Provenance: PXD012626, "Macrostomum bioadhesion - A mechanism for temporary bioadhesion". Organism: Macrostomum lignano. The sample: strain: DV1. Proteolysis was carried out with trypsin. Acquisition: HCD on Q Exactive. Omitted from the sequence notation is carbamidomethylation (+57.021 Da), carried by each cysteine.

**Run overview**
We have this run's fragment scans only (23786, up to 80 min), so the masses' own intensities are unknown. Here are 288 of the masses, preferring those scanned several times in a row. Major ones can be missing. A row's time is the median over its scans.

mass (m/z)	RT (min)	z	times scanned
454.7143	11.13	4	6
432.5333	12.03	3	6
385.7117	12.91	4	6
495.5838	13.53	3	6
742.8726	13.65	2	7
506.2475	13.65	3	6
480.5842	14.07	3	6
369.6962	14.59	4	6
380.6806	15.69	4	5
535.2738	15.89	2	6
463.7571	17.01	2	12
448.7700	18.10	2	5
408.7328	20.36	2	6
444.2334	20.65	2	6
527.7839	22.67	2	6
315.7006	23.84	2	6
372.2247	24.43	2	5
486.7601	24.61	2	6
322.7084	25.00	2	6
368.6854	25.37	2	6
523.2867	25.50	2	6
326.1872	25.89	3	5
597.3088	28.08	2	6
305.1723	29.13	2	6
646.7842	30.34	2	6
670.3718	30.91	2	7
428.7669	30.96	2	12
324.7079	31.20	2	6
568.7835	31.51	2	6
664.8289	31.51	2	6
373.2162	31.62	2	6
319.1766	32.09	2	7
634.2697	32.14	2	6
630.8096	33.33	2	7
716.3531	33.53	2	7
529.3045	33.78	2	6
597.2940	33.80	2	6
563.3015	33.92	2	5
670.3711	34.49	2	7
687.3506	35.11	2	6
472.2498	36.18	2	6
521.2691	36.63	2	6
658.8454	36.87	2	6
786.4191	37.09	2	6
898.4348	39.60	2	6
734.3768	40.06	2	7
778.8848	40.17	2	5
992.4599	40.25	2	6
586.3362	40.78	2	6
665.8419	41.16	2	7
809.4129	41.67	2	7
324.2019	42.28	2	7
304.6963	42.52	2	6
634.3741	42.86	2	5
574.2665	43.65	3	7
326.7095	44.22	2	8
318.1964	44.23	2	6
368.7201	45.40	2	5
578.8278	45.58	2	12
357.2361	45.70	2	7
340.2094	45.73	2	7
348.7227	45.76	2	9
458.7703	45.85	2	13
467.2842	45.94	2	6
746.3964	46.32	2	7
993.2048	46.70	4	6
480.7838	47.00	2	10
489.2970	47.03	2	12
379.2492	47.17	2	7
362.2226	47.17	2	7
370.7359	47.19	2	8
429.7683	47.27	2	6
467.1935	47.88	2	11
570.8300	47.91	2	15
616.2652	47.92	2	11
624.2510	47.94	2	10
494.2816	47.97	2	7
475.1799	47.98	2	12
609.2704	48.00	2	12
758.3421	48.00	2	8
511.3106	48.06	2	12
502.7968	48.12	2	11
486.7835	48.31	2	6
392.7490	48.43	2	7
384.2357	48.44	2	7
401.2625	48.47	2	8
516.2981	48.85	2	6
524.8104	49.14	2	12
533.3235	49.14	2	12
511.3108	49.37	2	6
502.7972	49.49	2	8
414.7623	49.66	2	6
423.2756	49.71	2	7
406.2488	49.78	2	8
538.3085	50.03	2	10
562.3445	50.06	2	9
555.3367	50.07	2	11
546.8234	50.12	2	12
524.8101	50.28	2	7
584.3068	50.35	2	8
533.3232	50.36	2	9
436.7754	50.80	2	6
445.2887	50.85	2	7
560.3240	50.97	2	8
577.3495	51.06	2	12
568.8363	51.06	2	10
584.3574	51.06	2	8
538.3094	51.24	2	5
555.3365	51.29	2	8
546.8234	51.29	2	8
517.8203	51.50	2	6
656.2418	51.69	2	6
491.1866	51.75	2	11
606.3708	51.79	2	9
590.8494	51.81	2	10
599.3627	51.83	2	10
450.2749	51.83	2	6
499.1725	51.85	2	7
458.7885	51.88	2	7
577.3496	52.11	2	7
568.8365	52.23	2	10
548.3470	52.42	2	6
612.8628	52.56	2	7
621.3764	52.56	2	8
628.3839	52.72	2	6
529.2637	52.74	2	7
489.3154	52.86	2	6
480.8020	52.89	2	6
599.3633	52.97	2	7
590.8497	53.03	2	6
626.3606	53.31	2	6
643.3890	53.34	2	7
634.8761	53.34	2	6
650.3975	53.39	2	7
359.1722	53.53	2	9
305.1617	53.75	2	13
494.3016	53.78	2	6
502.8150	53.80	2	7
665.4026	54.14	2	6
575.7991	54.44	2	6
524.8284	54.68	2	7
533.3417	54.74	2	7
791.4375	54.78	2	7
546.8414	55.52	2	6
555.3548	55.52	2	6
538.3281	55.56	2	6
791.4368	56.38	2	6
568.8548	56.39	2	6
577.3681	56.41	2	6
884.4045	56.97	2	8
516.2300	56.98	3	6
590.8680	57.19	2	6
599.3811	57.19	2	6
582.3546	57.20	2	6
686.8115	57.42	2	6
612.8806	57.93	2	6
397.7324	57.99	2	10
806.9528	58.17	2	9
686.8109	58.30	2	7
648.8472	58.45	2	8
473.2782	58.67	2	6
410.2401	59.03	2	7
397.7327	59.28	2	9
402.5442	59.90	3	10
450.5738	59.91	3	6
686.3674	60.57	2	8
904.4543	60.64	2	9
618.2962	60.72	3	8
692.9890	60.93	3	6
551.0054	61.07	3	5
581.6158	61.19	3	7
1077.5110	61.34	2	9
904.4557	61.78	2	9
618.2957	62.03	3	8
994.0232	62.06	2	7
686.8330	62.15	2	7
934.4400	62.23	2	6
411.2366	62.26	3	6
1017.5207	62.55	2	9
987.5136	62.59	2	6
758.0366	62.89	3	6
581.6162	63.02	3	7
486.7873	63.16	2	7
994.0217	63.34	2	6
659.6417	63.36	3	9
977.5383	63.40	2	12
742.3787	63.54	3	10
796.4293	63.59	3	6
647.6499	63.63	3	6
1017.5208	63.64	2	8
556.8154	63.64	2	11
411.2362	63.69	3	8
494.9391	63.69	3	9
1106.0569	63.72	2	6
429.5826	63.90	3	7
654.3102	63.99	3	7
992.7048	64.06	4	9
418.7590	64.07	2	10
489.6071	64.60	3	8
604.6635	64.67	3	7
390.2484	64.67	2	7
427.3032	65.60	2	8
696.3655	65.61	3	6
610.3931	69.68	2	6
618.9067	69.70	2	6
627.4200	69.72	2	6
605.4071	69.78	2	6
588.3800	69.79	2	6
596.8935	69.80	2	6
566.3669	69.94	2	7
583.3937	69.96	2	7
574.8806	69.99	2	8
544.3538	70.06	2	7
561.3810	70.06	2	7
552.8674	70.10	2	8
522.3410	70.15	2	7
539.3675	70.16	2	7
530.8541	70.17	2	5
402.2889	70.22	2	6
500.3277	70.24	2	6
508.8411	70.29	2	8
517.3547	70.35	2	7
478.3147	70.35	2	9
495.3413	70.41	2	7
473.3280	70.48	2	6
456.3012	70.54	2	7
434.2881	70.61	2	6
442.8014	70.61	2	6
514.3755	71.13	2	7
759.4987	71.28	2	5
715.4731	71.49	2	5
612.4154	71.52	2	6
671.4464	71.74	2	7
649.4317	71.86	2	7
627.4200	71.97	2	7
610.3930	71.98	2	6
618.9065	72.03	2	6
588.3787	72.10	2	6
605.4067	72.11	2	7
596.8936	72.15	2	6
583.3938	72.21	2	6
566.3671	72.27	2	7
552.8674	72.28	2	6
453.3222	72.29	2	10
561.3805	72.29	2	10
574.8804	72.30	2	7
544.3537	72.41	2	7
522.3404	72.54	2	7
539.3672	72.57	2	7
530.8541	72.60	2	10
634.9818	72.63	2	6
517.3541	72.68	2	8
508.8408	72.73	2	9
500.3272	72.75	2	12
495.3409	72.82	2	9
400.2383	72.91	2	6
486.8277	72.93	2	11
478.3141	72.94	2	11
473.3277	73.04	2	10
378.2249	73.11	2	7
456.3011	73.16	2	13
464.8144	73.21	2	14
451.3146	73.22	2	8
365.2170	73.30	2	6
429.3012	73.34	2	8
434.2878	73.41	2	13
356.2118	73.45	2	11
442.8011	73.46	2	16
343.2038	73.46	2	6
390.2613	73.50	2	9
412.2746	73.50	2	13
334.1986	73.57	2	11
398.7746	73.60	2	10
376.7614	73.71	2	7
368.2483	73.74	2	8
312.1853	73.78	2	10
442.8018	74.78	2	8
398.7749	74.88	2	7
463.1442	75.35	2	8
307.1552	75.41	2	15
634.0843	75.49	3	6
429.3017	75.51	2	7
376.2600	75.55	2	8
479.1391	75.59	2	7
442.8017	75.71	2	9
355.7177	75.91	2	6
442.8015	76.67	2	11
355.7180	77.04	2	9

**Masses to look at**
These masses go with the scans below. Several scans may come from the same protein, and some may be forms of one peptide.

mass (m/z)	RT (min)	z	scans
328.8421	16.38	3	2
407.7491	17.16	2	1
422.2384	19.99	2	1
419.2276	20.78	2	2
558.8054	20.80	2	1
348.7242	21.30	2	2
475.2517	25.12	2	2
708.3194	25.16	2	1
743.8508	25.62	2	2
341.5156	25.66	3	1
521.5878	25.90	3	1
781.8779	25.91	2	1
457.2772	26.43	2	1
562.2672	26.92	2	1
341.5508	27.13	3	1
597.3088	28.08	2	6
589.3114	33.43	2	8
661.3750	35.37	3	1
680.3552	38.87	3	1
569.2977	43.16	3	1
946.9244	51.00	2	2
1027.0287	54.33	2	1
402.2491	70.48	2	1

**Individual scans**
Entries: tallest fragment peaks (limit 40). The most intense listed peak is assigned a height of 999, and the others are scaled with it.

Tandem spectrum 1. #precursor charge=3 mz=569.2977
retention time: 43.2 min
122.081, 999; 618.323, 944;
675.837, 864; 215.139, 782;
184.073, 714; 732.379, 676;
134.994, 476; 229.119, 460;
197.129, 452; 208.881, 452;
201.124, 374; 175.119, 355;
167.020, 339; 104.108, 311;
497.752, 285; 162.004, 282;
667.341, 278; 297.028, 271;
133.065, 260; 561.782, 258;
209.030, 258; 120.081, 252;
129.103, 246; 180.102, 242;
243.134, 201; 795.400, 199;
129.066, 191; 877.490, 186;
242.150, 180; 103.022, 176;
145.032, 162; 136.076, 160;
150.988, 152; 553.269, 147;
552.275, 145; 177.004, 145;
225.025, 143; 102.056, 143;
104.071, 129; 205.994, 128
Proposed peptides:
* EILDLQLEEEYRR | very high
Peak identities:
ion	m/z
a1	102.056
imm Y	136.076
y1	175.119
a2	215.139
b2	243.134
y7^2+	497.752
y8-NH3^2+	553.269
y8^2+	561.782
y9^2+	618.323
y10^2+	675.837
y11^2+	732.379

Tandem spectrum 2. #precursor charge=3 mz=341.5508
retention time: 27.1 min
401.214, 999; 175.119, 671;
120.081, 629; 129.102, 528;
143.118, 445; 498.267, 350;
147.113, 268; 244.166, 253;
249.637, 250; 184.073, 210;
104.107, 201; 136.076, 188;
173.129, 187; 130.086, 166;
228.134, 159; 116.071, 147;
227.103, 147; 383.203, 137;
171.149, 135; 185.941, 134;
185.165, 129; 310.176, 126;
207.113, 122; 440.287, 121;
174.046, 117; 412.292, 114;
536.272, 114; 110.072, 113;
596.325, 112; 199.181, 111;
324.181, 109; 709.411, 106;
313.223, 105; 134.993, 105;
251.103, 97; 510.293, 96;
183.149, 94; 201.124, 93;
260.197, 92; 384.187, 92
Proposed peptides:
* IKIVAPPER | high
Peak identities:
ion	m/z
y1	175.119
y4^2+	249.637
y3-H2O	383.203
y3-NH3	384.187
y3	401.214
int. KIVA	412.292
y4	498.267

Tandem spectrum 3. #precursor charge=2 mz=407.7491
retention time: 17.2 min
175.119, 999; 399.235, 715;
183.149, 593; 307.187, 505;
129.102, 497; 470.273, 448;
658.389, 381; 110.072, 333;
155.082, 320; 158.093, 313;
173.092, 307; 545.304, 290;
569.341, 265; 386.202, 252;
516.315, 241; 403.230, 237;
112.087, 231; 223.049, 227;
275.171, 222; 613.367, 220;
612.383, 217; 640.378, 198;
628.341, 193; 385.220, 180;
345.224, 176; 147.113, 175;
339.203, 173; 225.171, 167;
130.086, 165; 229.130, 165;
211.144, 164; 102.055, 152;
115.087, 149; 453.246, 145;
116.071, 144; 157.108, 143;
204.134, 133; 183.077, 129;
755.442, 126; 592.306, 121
Proposed peptides:
* RLAEVAR | very high
Peak identities:
ion	m/z
imm E	102.055
imm R-NH3	112.087
y1-H2O	157.108
y1-NH3	158.093
y1	175.119
y2-NH3	229.130
y3	345.224
p-NH3^2+	399.235
b4-NH3	453.246
b4	470.273
y5	545.304
b5	569.341
a6	612.383
b6	640.378
y6	658.389

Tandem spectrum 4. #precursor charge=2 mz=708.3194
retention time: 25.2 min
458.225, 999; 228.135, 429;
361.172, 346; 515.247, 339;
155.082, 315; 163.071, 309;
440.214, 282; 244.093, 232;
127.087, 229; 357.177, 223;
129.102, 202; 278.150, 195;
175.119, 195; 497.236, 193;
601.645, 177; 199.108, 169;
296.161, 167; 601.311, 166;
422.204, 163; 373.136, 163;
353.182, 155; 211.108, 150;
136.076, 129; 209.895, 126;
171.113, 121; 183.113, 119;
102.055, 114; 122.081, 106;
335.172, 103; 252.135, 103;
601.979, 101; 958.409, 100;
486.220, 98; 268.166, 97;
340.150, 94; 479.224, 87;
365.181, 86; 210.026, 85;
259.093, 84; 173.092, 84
Proposed peptides:
* LNEESAEQGPPTSG | very high
Peak identities:
ion	m/z
imm E	102.055
int. GP-CO	127.087
int. GP	155.082
y2	163.071
int. PT-CO	171.113
int. PT	199.108
b2-NH3	211.108
b2	228.135
int. NE	244.093
int. GPP	252.135
int. EE	259.093
int. PPT-H2O	278.150
int. PPT	296.161
b3-NH3	340.150
int. GPPT	353.182
b3	357.177
y4	361.172
int. NEE	373.136
y5-H2O	440.214
y5	458.225
b4	486.220
y6-H2O	497.236
y6	515.247
b9	958.409

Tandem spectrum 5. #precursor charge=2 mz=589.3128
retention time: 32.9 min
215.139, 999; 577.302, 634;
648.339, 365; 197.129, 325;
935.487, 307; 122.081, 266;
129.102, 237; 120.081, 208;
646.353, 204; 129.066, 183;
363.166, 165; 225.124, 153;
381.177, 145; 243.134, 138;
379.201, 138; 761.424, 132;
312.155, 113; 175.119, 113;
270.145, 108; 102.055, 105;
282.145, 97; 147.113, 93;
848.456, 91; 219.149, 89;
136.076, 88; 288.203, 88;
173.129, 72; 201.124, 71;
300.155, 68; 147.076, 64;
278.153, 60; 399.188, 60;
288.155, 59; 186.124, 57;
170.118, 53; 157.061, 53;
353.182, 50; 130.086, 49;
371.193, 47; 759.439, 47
Proposed peptides:
* EISSLAPTTMK | very high
Peak identities:
ion	m/z
a1	102.055
y1-H2O	129.102
y1-NH3	130.086
y1	147.113
int. IS-CO	173.129
int. IS	201.124
a2	215.139
b2-H2O	225.124
b2	243.134
int. APT	270.145
y2	278.153
int. PTT-H2O	282.145
int. ISS	288.155
int. PTT	300.155
b3-H2O	312.155
int. APTT	371.193
y3	379.201
b4-H2O	399.188
y5	577.302
y6	648.339
y7	761.424
y8	848.456
y9	935.487

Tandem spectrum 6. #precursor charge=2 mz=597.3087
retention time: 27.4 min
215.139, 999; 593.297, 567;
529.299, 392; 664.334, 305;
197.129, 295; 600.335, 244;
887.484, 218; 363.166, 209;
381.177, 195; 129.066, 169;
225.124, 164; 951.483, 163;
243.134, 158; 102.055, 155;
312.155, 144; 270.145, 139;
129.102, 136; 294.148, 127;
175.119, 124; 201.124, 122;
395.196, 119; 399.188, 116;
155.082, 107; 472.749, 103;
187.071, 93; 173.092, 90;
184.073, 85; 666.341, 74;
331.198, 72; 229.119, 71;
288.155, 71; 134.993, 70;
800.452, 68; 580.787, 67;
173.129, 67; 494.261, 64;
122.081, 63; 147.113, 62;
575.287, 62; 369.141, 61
Against scan 5, this peptide measures about 15.99 Da heavier. Recurring here: that scan's b2 and y1. Moved by the same mass: that scan's y2 to 294.148, y3 to 395.196, y5 to 593.297, y6 to 664.334, y9 to 951.483.
Proposed peptides:
* EISSLAPTTM[Oxidation]K | very high
Peak identities:
ion	m/z
a1	102.055
y1-H2O	129.102
y1	147.113
int. IS-CO	173.129
int. IS	201.124
a2	215.139
b2-H2O	225.124
b2	243.134
int. APT	270.145
int. ISS	288.155
y2	294.148
b3-H2O	312.155
y3-CH4SO	331.198
y3	395.196
b4-H2O	399.188
y5-CH4SO	529.299
y5-H2O	575.287
y5	593.297
y6-CH4SO	600.335
y6	664.334
y8-CH4SO	800.452
y9-CH4SO	887.484
y9	951.483

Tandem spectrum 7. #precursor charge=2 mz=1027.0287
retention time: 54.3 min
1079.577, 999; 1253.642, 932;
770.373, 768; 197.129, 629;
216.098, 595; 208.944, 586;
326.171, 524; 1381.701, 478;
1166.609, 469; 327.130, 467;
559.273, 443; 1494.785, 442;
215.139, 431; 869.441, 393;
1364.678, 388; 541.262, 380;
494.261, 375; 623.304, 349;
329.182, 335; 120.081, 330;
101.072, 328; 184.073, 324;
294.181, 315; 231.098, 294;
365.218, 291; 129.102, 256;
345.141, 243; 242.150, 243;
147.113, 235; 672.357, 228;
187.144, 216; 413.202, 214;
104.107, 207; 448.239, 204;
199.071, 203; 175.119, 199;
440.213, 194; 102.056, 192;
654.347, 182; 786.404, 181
Proposed peptides:
* LTESQLQSSPIVFEEAFK | very high
Peak identities:
ion	m/z
imm Q	101.072
imm E	102.056
imm F	120.081
y1-H2O	129.102
y1	147.113
a2	187.144
b2-H2O	197.129
b2	215.139
int. SQ	216.098
int. TE	231.098
int. QL	242.150
y2	294.181
b3-H2O	326.171
int. ESQ-H2O	327.130
int. SQL	329.182
int. ESQ	345.141
y3	365.218
b4-H2O	413.202
y4	494.261
b5-H2O	541.262
b5	559.273
y5	623.304
b6-H2O	654.347
b6	672.357
y6	770.373
y7	869.441
y9	1079.577
y10	1166.609
y11	1253.642
y12-NH3	1364.678
y12	1381.701
y13	1494.785

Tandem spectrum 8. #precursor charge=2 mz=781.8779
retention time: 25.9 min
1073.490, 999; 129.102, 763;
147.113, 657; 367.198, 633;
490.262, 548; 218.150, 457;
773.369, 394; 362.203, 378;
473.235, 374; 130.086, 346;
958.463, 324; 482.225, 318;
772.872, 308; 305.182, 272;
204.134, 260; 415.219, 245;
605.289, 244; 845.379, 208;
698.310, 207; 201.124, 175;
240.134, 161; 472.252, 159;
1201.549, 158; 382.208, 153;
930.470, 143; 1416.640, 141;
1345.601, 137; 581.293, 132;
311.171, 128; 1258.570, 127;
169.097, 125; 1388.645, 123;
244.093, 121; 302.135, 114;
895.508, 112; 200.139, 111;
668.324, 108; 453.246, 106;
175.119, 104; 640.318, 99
Proposed peptides:
* GPEREEFIDQGSAK | very high
Peak identities:
ion	m/z
y1-H2O	129.102
y1-NH3	130.086
y1	147.113
y2-H2O	200.139
y2-NH3	201.124
y2	218.150
int. DQ	244.093
y3	305.182
y4	362.203
y5-H2O	472.252
y5-NH3	473.235
y5	490.262
y6	605.289
y11^2+	640.318
b6	698.310
p-H2O^2+	772.872
p-NH3^2+	773.369
b7	845.379
a8	930.470
b8	958.463
b9	1073.490
b10	1201.549
b11	1258.570
b12	1345.601
a13	1388.645
b13	1416.640

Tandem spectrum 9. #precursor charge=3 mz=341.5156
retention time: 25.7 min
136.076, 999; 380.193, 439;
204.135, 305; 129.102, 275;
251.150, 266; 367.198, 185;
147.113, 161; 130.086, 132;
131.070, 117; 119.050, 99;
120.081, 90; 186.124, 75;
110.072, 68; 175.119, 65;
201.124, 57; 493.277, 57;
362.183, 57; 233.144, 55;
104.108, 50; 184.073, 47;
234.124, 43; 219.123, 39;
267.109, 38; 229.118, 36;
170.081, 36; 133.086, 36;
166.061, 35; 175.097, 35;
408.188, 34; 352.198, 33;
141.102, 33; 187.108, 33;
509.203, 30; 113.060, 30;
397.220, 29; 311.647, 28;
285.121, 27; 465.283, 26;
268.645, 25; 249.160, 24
Proposed peptides:
* LHEIYYGK | very high
Peak identities:
ion	m/z
imm H	110.072
y1-H2O	129.102
y1-NH3	130.086
imm Y	136.076
y1	147.113
y2-H2O	186.124
y2-NH3	187.108
y2	204.135
b2	251.150
int. HE	267.109
a3	352.198
b3-H2O	362.183
y3	367.198
b3	380.193
a4	465.283
b4	493.277

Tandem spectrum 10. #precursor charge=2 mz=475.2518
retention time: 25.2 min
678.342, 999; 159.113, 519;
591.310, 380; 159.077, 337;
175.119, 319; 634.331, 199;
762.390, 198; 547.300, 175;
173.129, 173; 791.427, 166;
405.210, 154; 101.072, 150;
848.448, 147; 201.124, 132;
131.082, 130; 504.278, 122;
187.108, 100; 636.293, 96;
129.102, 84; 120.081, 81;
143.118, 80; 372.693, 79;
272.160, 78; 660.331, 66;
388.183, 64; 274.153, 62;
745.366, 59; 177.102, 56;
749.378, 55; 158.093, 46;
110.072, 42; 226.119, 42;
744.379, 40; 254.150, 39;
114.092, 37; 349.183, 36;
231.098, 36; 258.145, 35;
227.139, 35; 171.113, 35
Proposed peptides:
* TGLSSVTER | very high
Peak identities:
ion	m/z
a2	131.082
int. GL-CO	143.118
y1-NH3	158.093
b2	159.077
int. SV-CO	159.113
int. GL	171.113
int. LS-CO	173.129
y1	175.119
int. SV	187.108
int. LS	201.124
int. TE	231.098
b3-H2O	254.150
int. GLS	258.145
b3	272.160
y3-NH3	388.183
y3	405.210
y4	504.278
y5	591.310
y6-H2O	660.331
y6	678.342
y7	791.427
y8	848.448

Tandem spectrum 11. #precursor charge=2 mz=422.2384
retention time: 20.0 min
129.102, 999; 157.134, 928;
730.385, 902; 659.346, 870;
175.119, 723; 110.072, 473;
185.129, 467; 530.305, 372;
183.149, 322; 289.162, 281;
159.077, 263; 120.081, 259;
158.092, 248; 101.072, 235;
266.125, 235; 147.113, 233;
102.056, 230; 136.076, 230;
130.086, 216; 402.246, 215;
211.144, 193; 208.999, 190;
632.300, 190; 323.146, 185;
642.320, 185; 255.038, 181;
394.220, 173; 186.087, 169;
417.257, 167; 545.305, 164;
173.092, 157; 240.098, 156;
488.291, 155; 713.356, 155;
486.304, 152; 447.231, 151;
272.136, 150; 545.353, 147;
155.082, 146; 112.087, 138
Proposed peptides:
* LAEQIRN | low
* LAEQLRN | low
* IAEQQVR | very low
Peak identities (best match):
ion	m/z
imm Q	101.072
imm E	102.056
imm R-NH3	112.087
a2	157.134
b2	185.129
y2-NH3	272.136
y2	289.162
y3	402.246
y4	530.305
y5-NH3	642.320
y5	659.346
y6-NH3	713.356
y6	730.385

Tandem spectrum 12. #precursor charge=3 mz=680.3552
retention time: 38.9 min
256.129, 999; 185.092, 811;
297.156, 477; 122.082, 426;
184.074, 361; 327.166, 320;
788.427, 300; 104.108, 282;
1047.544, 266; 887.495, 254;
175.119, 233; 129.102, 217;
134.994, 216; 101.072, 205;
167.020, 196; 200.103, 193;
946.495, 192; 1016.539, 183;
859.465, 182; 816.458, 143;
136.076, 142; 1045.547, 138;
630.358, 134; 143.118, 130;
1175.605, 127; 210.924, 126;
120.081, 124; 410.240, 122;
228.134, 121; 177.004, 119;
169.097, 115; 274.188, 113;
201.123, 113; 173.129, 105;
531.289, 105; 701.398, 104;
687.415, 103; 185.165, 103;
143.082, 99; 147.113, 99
Proposed peptides:
* [Acetyl]-AAAAQPAQLQTSASAVQEVR | very high
Peak identities:
ion	m/z
imm Q	101.072
int. AA	143.082
int. PA	169.097
y1	175.119
b2	185.092
int. AQ	200.103
a3	228.134
b3	256.129
y2	274.188
int. AQP	297.156
b4	327.166
int. PAQL	410.240
y4	531.289
y5	630.358
y6	701.398
y7	788.427
y8	859.465
y9	946.495
y10	1047.544
y11	1175.605
Another precursor seems to contribute: ASDAEAEVQALTR (2+), giving y6 687.415, y7 816.458, y8 887.495, y9 1016.539

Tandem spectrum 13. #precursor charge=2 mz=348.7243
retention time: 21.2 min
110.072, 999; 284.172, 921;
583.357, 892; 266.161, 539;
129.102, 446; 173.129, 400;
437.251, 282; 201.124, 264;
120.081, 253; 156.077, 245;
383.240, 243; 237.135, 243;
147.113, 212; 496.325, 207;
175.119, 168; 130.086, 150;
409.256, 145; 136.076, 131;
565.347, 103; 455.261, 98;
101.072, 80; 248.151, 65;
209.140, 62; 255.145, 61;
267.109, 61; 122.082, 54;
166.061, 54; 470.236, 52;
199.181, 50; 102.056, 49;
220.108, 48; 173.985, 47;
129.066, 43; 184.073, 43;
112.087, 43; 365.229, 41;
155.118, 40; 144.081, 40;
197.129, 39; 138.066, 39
Proposed peptides: unassigned

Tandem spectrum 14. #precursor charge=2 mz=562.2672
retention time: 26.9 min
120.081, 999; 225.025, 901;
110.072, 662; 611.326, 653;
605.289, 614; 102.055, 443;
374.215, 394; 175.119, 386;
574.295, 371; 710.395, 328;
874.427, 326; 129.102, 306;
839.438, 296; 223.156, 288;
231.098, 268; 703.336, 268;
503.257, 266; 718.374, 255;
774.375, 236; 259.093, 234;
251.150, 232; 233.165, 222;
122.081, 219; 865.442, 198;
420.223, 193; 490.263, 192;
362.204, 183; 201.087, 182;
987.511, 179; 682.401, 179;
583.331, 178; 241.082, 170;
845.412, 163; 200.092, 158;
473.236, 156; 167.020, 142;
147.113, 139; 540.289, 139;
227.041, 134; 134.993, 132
Relative to scan 8, this peptide measures about 439.22 Da lighter. Shared peaks include that scan's y1, y4, y5 and y6. Moved by the same mass: that scan's b6 to 259.093 (b2 here).
Proposed peptides:
* EEFIDQGSAK | very high
Peak identities:
ion	m/z
a1	102.055
imm F	120.081
y1-H2O	129.102
y1	147.113
a2	231.098
b2-H2O	241.082
b2	259.093
y4	362.204
y5-NH3	473.236
y5	490.263
y6	605.289
y7	718.374
y8	865.442

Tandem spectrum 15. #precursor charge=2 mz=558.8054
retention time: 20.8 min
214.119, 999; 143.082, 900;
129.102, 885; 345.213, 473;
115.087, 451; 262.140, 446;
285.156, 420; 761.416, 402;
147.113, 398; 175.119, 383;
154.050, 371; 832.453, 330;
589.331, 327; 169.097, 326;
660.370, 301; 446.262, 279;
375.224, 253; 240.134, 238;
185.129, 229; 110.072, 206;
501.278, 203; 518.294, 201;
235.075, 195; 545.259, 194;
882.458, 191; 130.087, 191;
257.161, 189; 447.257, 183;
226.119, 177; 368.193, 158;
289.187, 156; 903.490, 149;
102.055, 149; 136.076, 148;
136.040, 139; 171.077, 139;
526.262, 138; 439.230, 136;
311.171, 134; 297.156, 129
Proposed peptides:
* AAAAATAAASAAAK | very high
Peak identities:
ion	m/z
a2	115.087
y1-H2O	129.102
y1-NH3	130.087
b2	143.082
y1	147.113
b3	214.119
a4	257.161
b4	285.156
y3	289.187
b6-H2O	439.230
y5	447.257
y6	518.294
y7	589.331
y8	660.370
y9	761.416
y10	832.453
y11	903.490

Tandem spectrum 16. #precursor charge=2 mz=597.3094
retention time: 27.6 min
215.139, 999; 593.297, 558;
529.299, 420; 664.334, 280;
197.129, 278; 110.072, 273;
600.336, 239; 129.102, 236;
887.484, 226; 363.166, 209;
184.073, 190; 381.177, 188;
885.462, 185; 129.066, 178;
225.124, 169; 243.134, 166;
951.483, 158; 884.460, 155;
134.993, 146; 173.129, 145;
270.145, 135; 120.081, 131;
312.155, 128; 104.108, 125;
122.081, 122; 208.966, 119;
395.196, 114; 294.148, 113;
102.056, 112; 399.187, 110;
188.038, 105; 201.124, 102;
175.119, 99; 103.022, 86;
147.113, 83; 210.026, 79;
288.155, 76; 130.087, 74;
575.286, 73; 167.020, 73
Same precursor as scan 6 and at about the same time. Recurring here: that scan's b2, y1, y2, y3, y5, y6 and y9.
Proposed peptides:
* EISSLAPTTM[Oxidation]K | very high
Peak identities:
ion	m/z
a1	102.056
y1-H2O	129.102
y1-NH3	130.087
y1	147.113
int. IS-CO	173.129
int. IS	201.124
a2	215.139
b2-H2O	225.124
b2	243.134
int. APT	270.145
int. ISS	288.155
y2	294.148
b3-H2O	312.155
y3	395.196
b4-H2O	399.187
y5-CH4SO	529.299
y5-H2O	575.286
y5	593.297
y6-CH4SO	600.336
y6	664.334
y9-CH4SO	887.484
y9	951.483

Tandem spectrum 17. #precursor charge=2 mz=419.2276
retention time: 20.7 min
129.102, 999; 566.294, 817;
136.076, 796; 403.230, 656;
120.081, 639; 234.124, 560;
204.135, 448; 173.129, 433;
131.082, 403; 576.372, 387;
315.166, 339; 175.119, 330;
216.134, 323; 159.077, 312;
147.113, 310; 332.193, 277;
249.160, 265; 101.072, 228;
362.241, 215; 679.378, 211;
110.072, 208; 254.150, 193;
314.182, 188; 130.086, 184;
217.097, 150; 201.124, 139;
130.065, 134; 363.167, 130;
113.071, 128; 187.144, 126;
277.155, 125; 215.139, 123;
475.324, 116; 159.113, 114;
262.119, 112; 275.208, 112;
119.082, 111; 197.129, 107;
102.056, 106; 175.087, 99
Proposed peptides:
* ASLYAQGK | very high
Peak identities:
ion	m/z
imm Q	101.072
y1-H2O	129.102
y1-NH3	130.086
a2	131.082
imm Y	136.076
y1	147.113
b2	159.077
int. SL-CO	173.129
int. SL	201.124
y2	204.135
int. LY-CO	249.160
b3-H2O	254.150
int. LY	277.155
y3-H2O	314.182
y3-NH3	315.166
y3	332.193
y4	403.230
y5	566.294
y6	679.378
Another precursor seems to contribute: NFTISKK (2+), giving b2 262.119, y2 275.208, y3 362.241, b3 363.167, y4 475.324, y5 576.372

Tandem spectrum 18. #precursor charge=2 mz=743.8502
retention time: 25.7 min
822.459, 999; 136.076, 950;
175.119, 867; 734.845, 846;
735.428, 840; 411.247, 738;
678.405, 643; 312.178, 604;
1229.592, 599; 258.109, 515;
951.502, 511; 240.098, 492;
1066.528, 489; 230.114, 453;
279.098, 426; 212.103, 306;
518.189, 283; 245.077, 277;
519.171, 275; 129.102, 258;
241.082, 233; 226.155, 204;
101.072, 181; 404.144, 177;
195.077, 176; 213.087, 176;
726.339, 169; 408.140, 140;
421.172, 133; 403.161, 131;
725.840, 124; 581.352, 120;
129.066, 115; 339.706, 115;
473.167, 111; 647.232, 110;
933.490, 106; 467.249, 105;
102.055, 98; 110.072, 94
Proposed peptides:
* QEYDESGPGIVHR | very high
Peak identities:
ion	m/z
a1	101.072
imm E	102.055
imm H	110.072
imm Y	136.076
y1	175.119
int. GPG	212.103
a2	230.114
b2-H2O	240.098
b2-NH3	241.082
int. DE	245.077
b2	258.109
int. YD	279.098
y2	312.178
y6^2+	339.706
b3-H2O	403.161
b3-NH3	404.144
int. EYD	408.140
y3	411.247
b3	421.172
y9-H2O^2+	467.249
b4-H2O	518.189
b4-NH3	519.171
y5	581.352
b5-H2O	647.232
y6	678.405
p-H2O^2+	734.845
y7	735.428
y8	822.459
y9-H2O	933.490
y9	951.502
y10	1066.528
y11	1229.592

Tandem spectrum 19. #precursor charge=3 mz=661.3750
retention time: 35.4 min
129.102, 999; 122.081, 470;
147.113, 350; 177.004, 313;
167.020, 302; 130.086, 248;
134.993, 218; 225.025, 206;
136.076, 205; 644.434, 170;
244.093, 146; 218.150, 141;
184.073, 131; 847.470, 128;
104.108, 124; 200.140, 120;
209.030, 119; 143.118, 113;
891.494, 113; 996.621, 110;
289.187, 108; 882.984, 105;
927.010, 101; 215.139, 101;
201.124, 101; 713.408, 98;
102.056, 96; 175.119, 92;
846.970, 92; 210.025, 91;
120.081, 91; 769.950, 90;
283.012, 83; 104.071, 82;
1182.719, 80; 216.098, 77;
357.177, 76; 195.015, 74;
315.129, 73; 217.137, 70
Proposed peptides:
* KANELNESVIVRPIEAAK isolated at M+1 | very high
Peak identities:
ion	m/z
imm E	102.056
y1-H2O	129.102
y1-NH3	130.086
y1	147.113
b2	200.140
y2-NH3	201.124
y2	218.150
y3	289.187
int. ANE	315.129
int. NEL	357.177
y13^2+	713.408
y14^2+	769.950
b15^2+	846.970
b15^2+ isotope	847.470
y16-NH3^2+	882.984
y16^2+	891.494
y17^2+	927.010
y9	996.621
y11	1182.719

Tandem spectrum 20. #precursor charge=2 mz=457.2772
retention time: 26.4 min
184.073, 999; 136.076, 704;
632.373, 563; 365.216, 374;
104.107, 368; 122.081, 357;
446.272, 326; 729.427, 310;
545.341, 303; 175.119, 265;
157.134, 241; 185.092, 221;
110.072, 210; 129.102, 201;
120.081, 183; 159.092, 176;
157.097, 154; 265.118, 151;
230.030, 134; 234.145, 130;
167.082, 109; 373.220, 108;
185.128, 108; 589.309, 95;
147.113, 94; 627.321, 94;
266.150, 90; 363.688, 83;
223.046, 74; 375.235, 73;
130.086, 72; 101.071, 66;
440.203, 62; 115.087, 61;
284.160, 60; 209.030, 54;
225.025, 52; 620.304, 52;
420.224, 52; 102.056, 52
Proposed peptides:
* LAPSVAVTR | very high
Peak identities:
ion	m/z
a2	157.134
y1	175.119
b2	185.128
int. PSV-H2O	266.150
int. PSV	284.160
y7^2+	365.216
y3	375.235
y4	446.272
y5	545.341
y6	632.373
y7	729.427

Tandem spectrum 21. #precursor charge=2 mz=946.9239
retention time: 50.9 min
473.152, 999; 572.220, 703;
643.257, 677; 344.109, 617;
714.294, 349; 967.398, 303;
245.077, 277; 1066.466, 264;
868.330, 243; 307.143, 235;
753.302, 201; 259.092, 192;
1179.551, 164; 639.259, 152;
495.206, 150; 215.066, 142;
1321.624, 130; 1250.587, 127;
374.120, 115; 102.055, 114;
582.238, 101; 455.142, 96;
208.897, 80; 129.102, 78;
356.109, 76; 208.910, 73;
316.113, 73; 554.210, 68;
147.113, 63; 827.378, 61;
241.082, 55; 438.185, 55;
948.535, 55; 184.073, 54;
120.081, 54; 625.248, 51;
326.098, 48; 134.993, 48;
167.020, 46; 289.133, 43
Proposed peptides:
* [Acetyl]-GDEEVAALVVDNGSGMCK | very high
Peak identities:
ion	m/z
imm E	102.055
y1-H2O	129.102
y1	147.113
b2	215.066
int. EE-H2O	241.082
int. DE	245.077
int. EE	259.092
y2-H2O	289.133
y2	307.143
a3	316.113
b3-H2O	326.098
b3	344.109
int. DEE-H2O	356.109
int. DEE	374.120
y3	438.185
b4-H2O	455.142
b4	473.152
y4	495.206
b5-H2O	554.210
b5	572.220
y5	582.238
b6-H2O	625.248
y6	639.259
b6	643.257
b7	714.294
y7	753.302
b8	827.378
y8	868.330
y9	967.398
y10	1066.466
y11	1179.551
y12	1250.587
y13	1321.624

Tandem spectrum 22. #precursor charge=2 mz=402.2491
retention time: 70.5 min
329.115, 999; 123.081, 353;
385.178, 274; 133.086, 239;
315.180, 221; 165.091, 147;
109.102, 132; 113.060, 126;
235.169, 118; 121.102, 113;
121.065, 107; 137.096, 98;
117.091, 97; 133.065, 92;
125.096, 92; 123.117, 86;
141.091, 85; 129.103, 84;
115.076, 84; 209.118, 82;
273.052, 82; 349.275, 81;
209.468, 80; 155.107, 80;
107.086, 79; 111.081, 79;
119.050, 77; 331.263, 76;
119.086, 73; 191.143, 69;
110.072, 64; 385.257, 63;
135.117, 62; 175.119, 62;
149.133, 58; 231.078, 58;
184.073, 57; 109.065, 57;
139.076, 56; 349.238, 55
Proposed peptides: no peptide assigned

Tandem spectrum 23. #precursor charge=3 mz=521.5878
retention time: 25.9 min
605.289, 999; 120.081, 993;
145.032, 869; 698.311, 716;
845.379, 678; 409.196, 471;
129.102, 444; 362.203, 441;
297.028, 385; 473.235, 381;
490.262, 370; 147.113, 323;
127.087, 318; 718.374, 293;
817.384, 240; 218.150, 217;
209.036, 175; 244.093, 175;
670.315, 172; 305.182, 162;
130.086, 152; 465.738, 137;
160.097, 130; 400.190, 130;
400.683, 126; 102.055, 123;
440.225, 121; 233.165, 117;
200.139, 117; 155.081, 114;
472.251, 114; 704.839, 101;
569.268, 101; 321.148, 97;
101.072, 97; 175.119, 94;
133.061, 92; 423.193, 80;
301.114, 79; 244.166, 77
Same neutral mass as scan 8, in a different charge state and at about the same time. Recurring here: that scan's b6, b7, y1, y2, y3, y4, y5 and y6.
Proposed peptides:
* GPEREEFIDQGSAK | very high
Peak identities:
ion	m/z
imm Q	101.072
imm E	102.055
imm F	120.081
a2	127.087
y1-H2O	129.102
y1-NH3	130.086
y1	147.113
b2	155.081
y2-H2O	200.139
y2	218.150
int. DQ	244.093
int. DQG	301.114
y3	305.182
y4	362.203
b7^2+	423.193
b4	440.225
y5-H2O	472.251
y5-NH3	473.235
y5	490.262
b5	569.268
y6	605.289
a6	670.315
b6	698.311
y12^2+	704.839
y7	718.374
a7	817.384
b7	845.379

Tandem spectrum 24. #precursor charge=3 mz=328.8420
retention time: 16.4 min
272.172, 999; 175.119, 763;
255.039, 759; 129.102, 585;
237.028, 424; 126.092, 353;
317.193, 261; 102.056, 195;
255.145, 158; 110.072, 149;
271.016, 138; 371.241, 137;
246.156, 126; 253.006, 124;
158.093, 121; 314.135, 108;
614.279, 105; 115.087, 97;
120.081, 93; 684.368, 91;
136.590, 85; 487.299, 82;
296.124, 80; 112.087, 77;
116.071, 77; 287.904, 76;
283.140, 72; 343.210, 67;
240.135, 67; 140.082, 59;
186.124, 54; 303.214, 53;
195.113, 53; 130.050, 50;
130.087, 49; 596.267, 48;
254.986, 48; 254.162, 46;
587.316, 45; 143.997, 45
Proposed peptides:
* DGKPSEVPR | very high
Peak identities:
ion	m/z
imm E	102.056
imm R-NH3	112.087
y2^2+	136.590
y1-NH3	158.093
y1	175.119
y3^2+	186.124
y2-H2O	254.162
y2-NH3	255.145
y2	272.172
b3-H2O	283.140
int. PSE-H2O	296.124
int. PSE	314.135
y3	371.241
y5	587.316
b6-H2O	596.267
b6	614.279
y6	684.368

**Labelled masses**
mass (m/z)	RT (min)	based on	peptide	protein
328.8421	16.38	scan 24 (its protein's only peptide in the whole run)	DGKPSEVPR	ATP synthase subunit epsilon, mitochondrial (A0A267G1V7) (rests on one peptide)
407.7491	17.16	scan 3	RLAEVAR	ATP synthase subunit b (A0A1I8IAH4)
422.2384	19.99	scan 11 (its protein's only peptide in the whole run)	LAEQIRN (only a guess)	Uncharacterized protein (A0A267ED04), if the peptide is right (rests on one peptide)
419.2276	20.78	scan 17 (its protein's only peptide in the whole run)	ASLYAQGK	RRM domain-containing protein (A0A1I8JPG8) (rests on one peptide)
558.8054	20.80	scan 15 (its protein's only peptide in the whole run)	AAAAATAAASAAAK	Signal recognition particle 14 kDa protein (A0A267E2N1) (rests on one peptide)
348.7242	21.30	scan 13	unknown	-
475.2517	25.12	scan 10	TGLSSVTER	ATP synthase subunit b (A0A1I8IAH4)
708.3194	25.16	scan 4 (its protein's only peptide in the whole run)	LNEESAEQGPPTSG	Pacifastin domain-containing protein (A0A1I8G3C6) (rests on one peptide)
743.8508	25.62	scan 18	QEYDESGPGIVHR	Actin (A0A267GD08)
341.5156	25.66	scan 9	LHEIYYGK	ATP synthase subunit b (A0A1I8IAH4)
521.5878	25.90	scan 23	GPEREEFIDQGSAK	ATP synthase subunit b (A0A1I8IAH4)
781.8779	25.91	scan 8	GPEREEFIDQGSAK	ATP synthase subunit b (A0A1I8IAH4)
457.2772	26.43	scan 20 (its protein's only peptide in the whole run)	LAPSVAVTR	Carbamoyl phosphate synthase arginine-specific large chain (A0A267E8J7) (rests on one peptide)
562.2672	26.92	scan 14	EEFIDQGSAK	ATP synthase subunit b (A0A1I8IAH4)
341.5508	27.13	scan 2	IKIVAPPER	Actin (A0A267GD08)
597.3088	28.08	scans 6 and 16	EISSLAPTTM[Oxidation]K	a variant or close relative of Actin (A0A267GD08)
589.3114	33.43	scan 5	EISSLAPTTMK	a variant or close relative of Actin (A0A267GD08)
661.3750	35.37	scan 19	KANELNESVIVRPIEAAK isolated at M+1	a variant or close relative of ATP synthase subunit b (A0A1I8IAH4)
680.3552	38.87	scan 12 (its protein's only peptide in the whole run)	[Acetyl]-AAAAQPAQLQTSASAVQEVR	RuvB-like helicase (A0A1I8J9B2) (rests on one peptide)
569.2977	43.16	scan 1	EILDLQLEEEYRR	ATP synthase subunit b (A0A1I8IAH4)
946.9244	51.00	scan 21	[Acetyl]-GDEEVAALVVDNGSGMCK	Actin (A0A267GD08)
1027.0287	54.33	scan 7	LTESQLQSSPIVFEEAFK	a variant or close relative of ATP synthase subunit b (A0A1I8IAH4)
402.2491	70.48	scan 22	unknown	-

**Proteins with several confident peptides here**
- Scans 1, 3, 7, 8, 9, 10, 14, 19 and 23: 8 peptides of ATP synthase subunit b (A0A1I8IAH4) or of its close relatives.
- Scans 2, 5, 6, 16, 18 and 21: 4 peptides of Actin (BOX15_Mlig032221g1, A0A267GD08) or of its close relatives.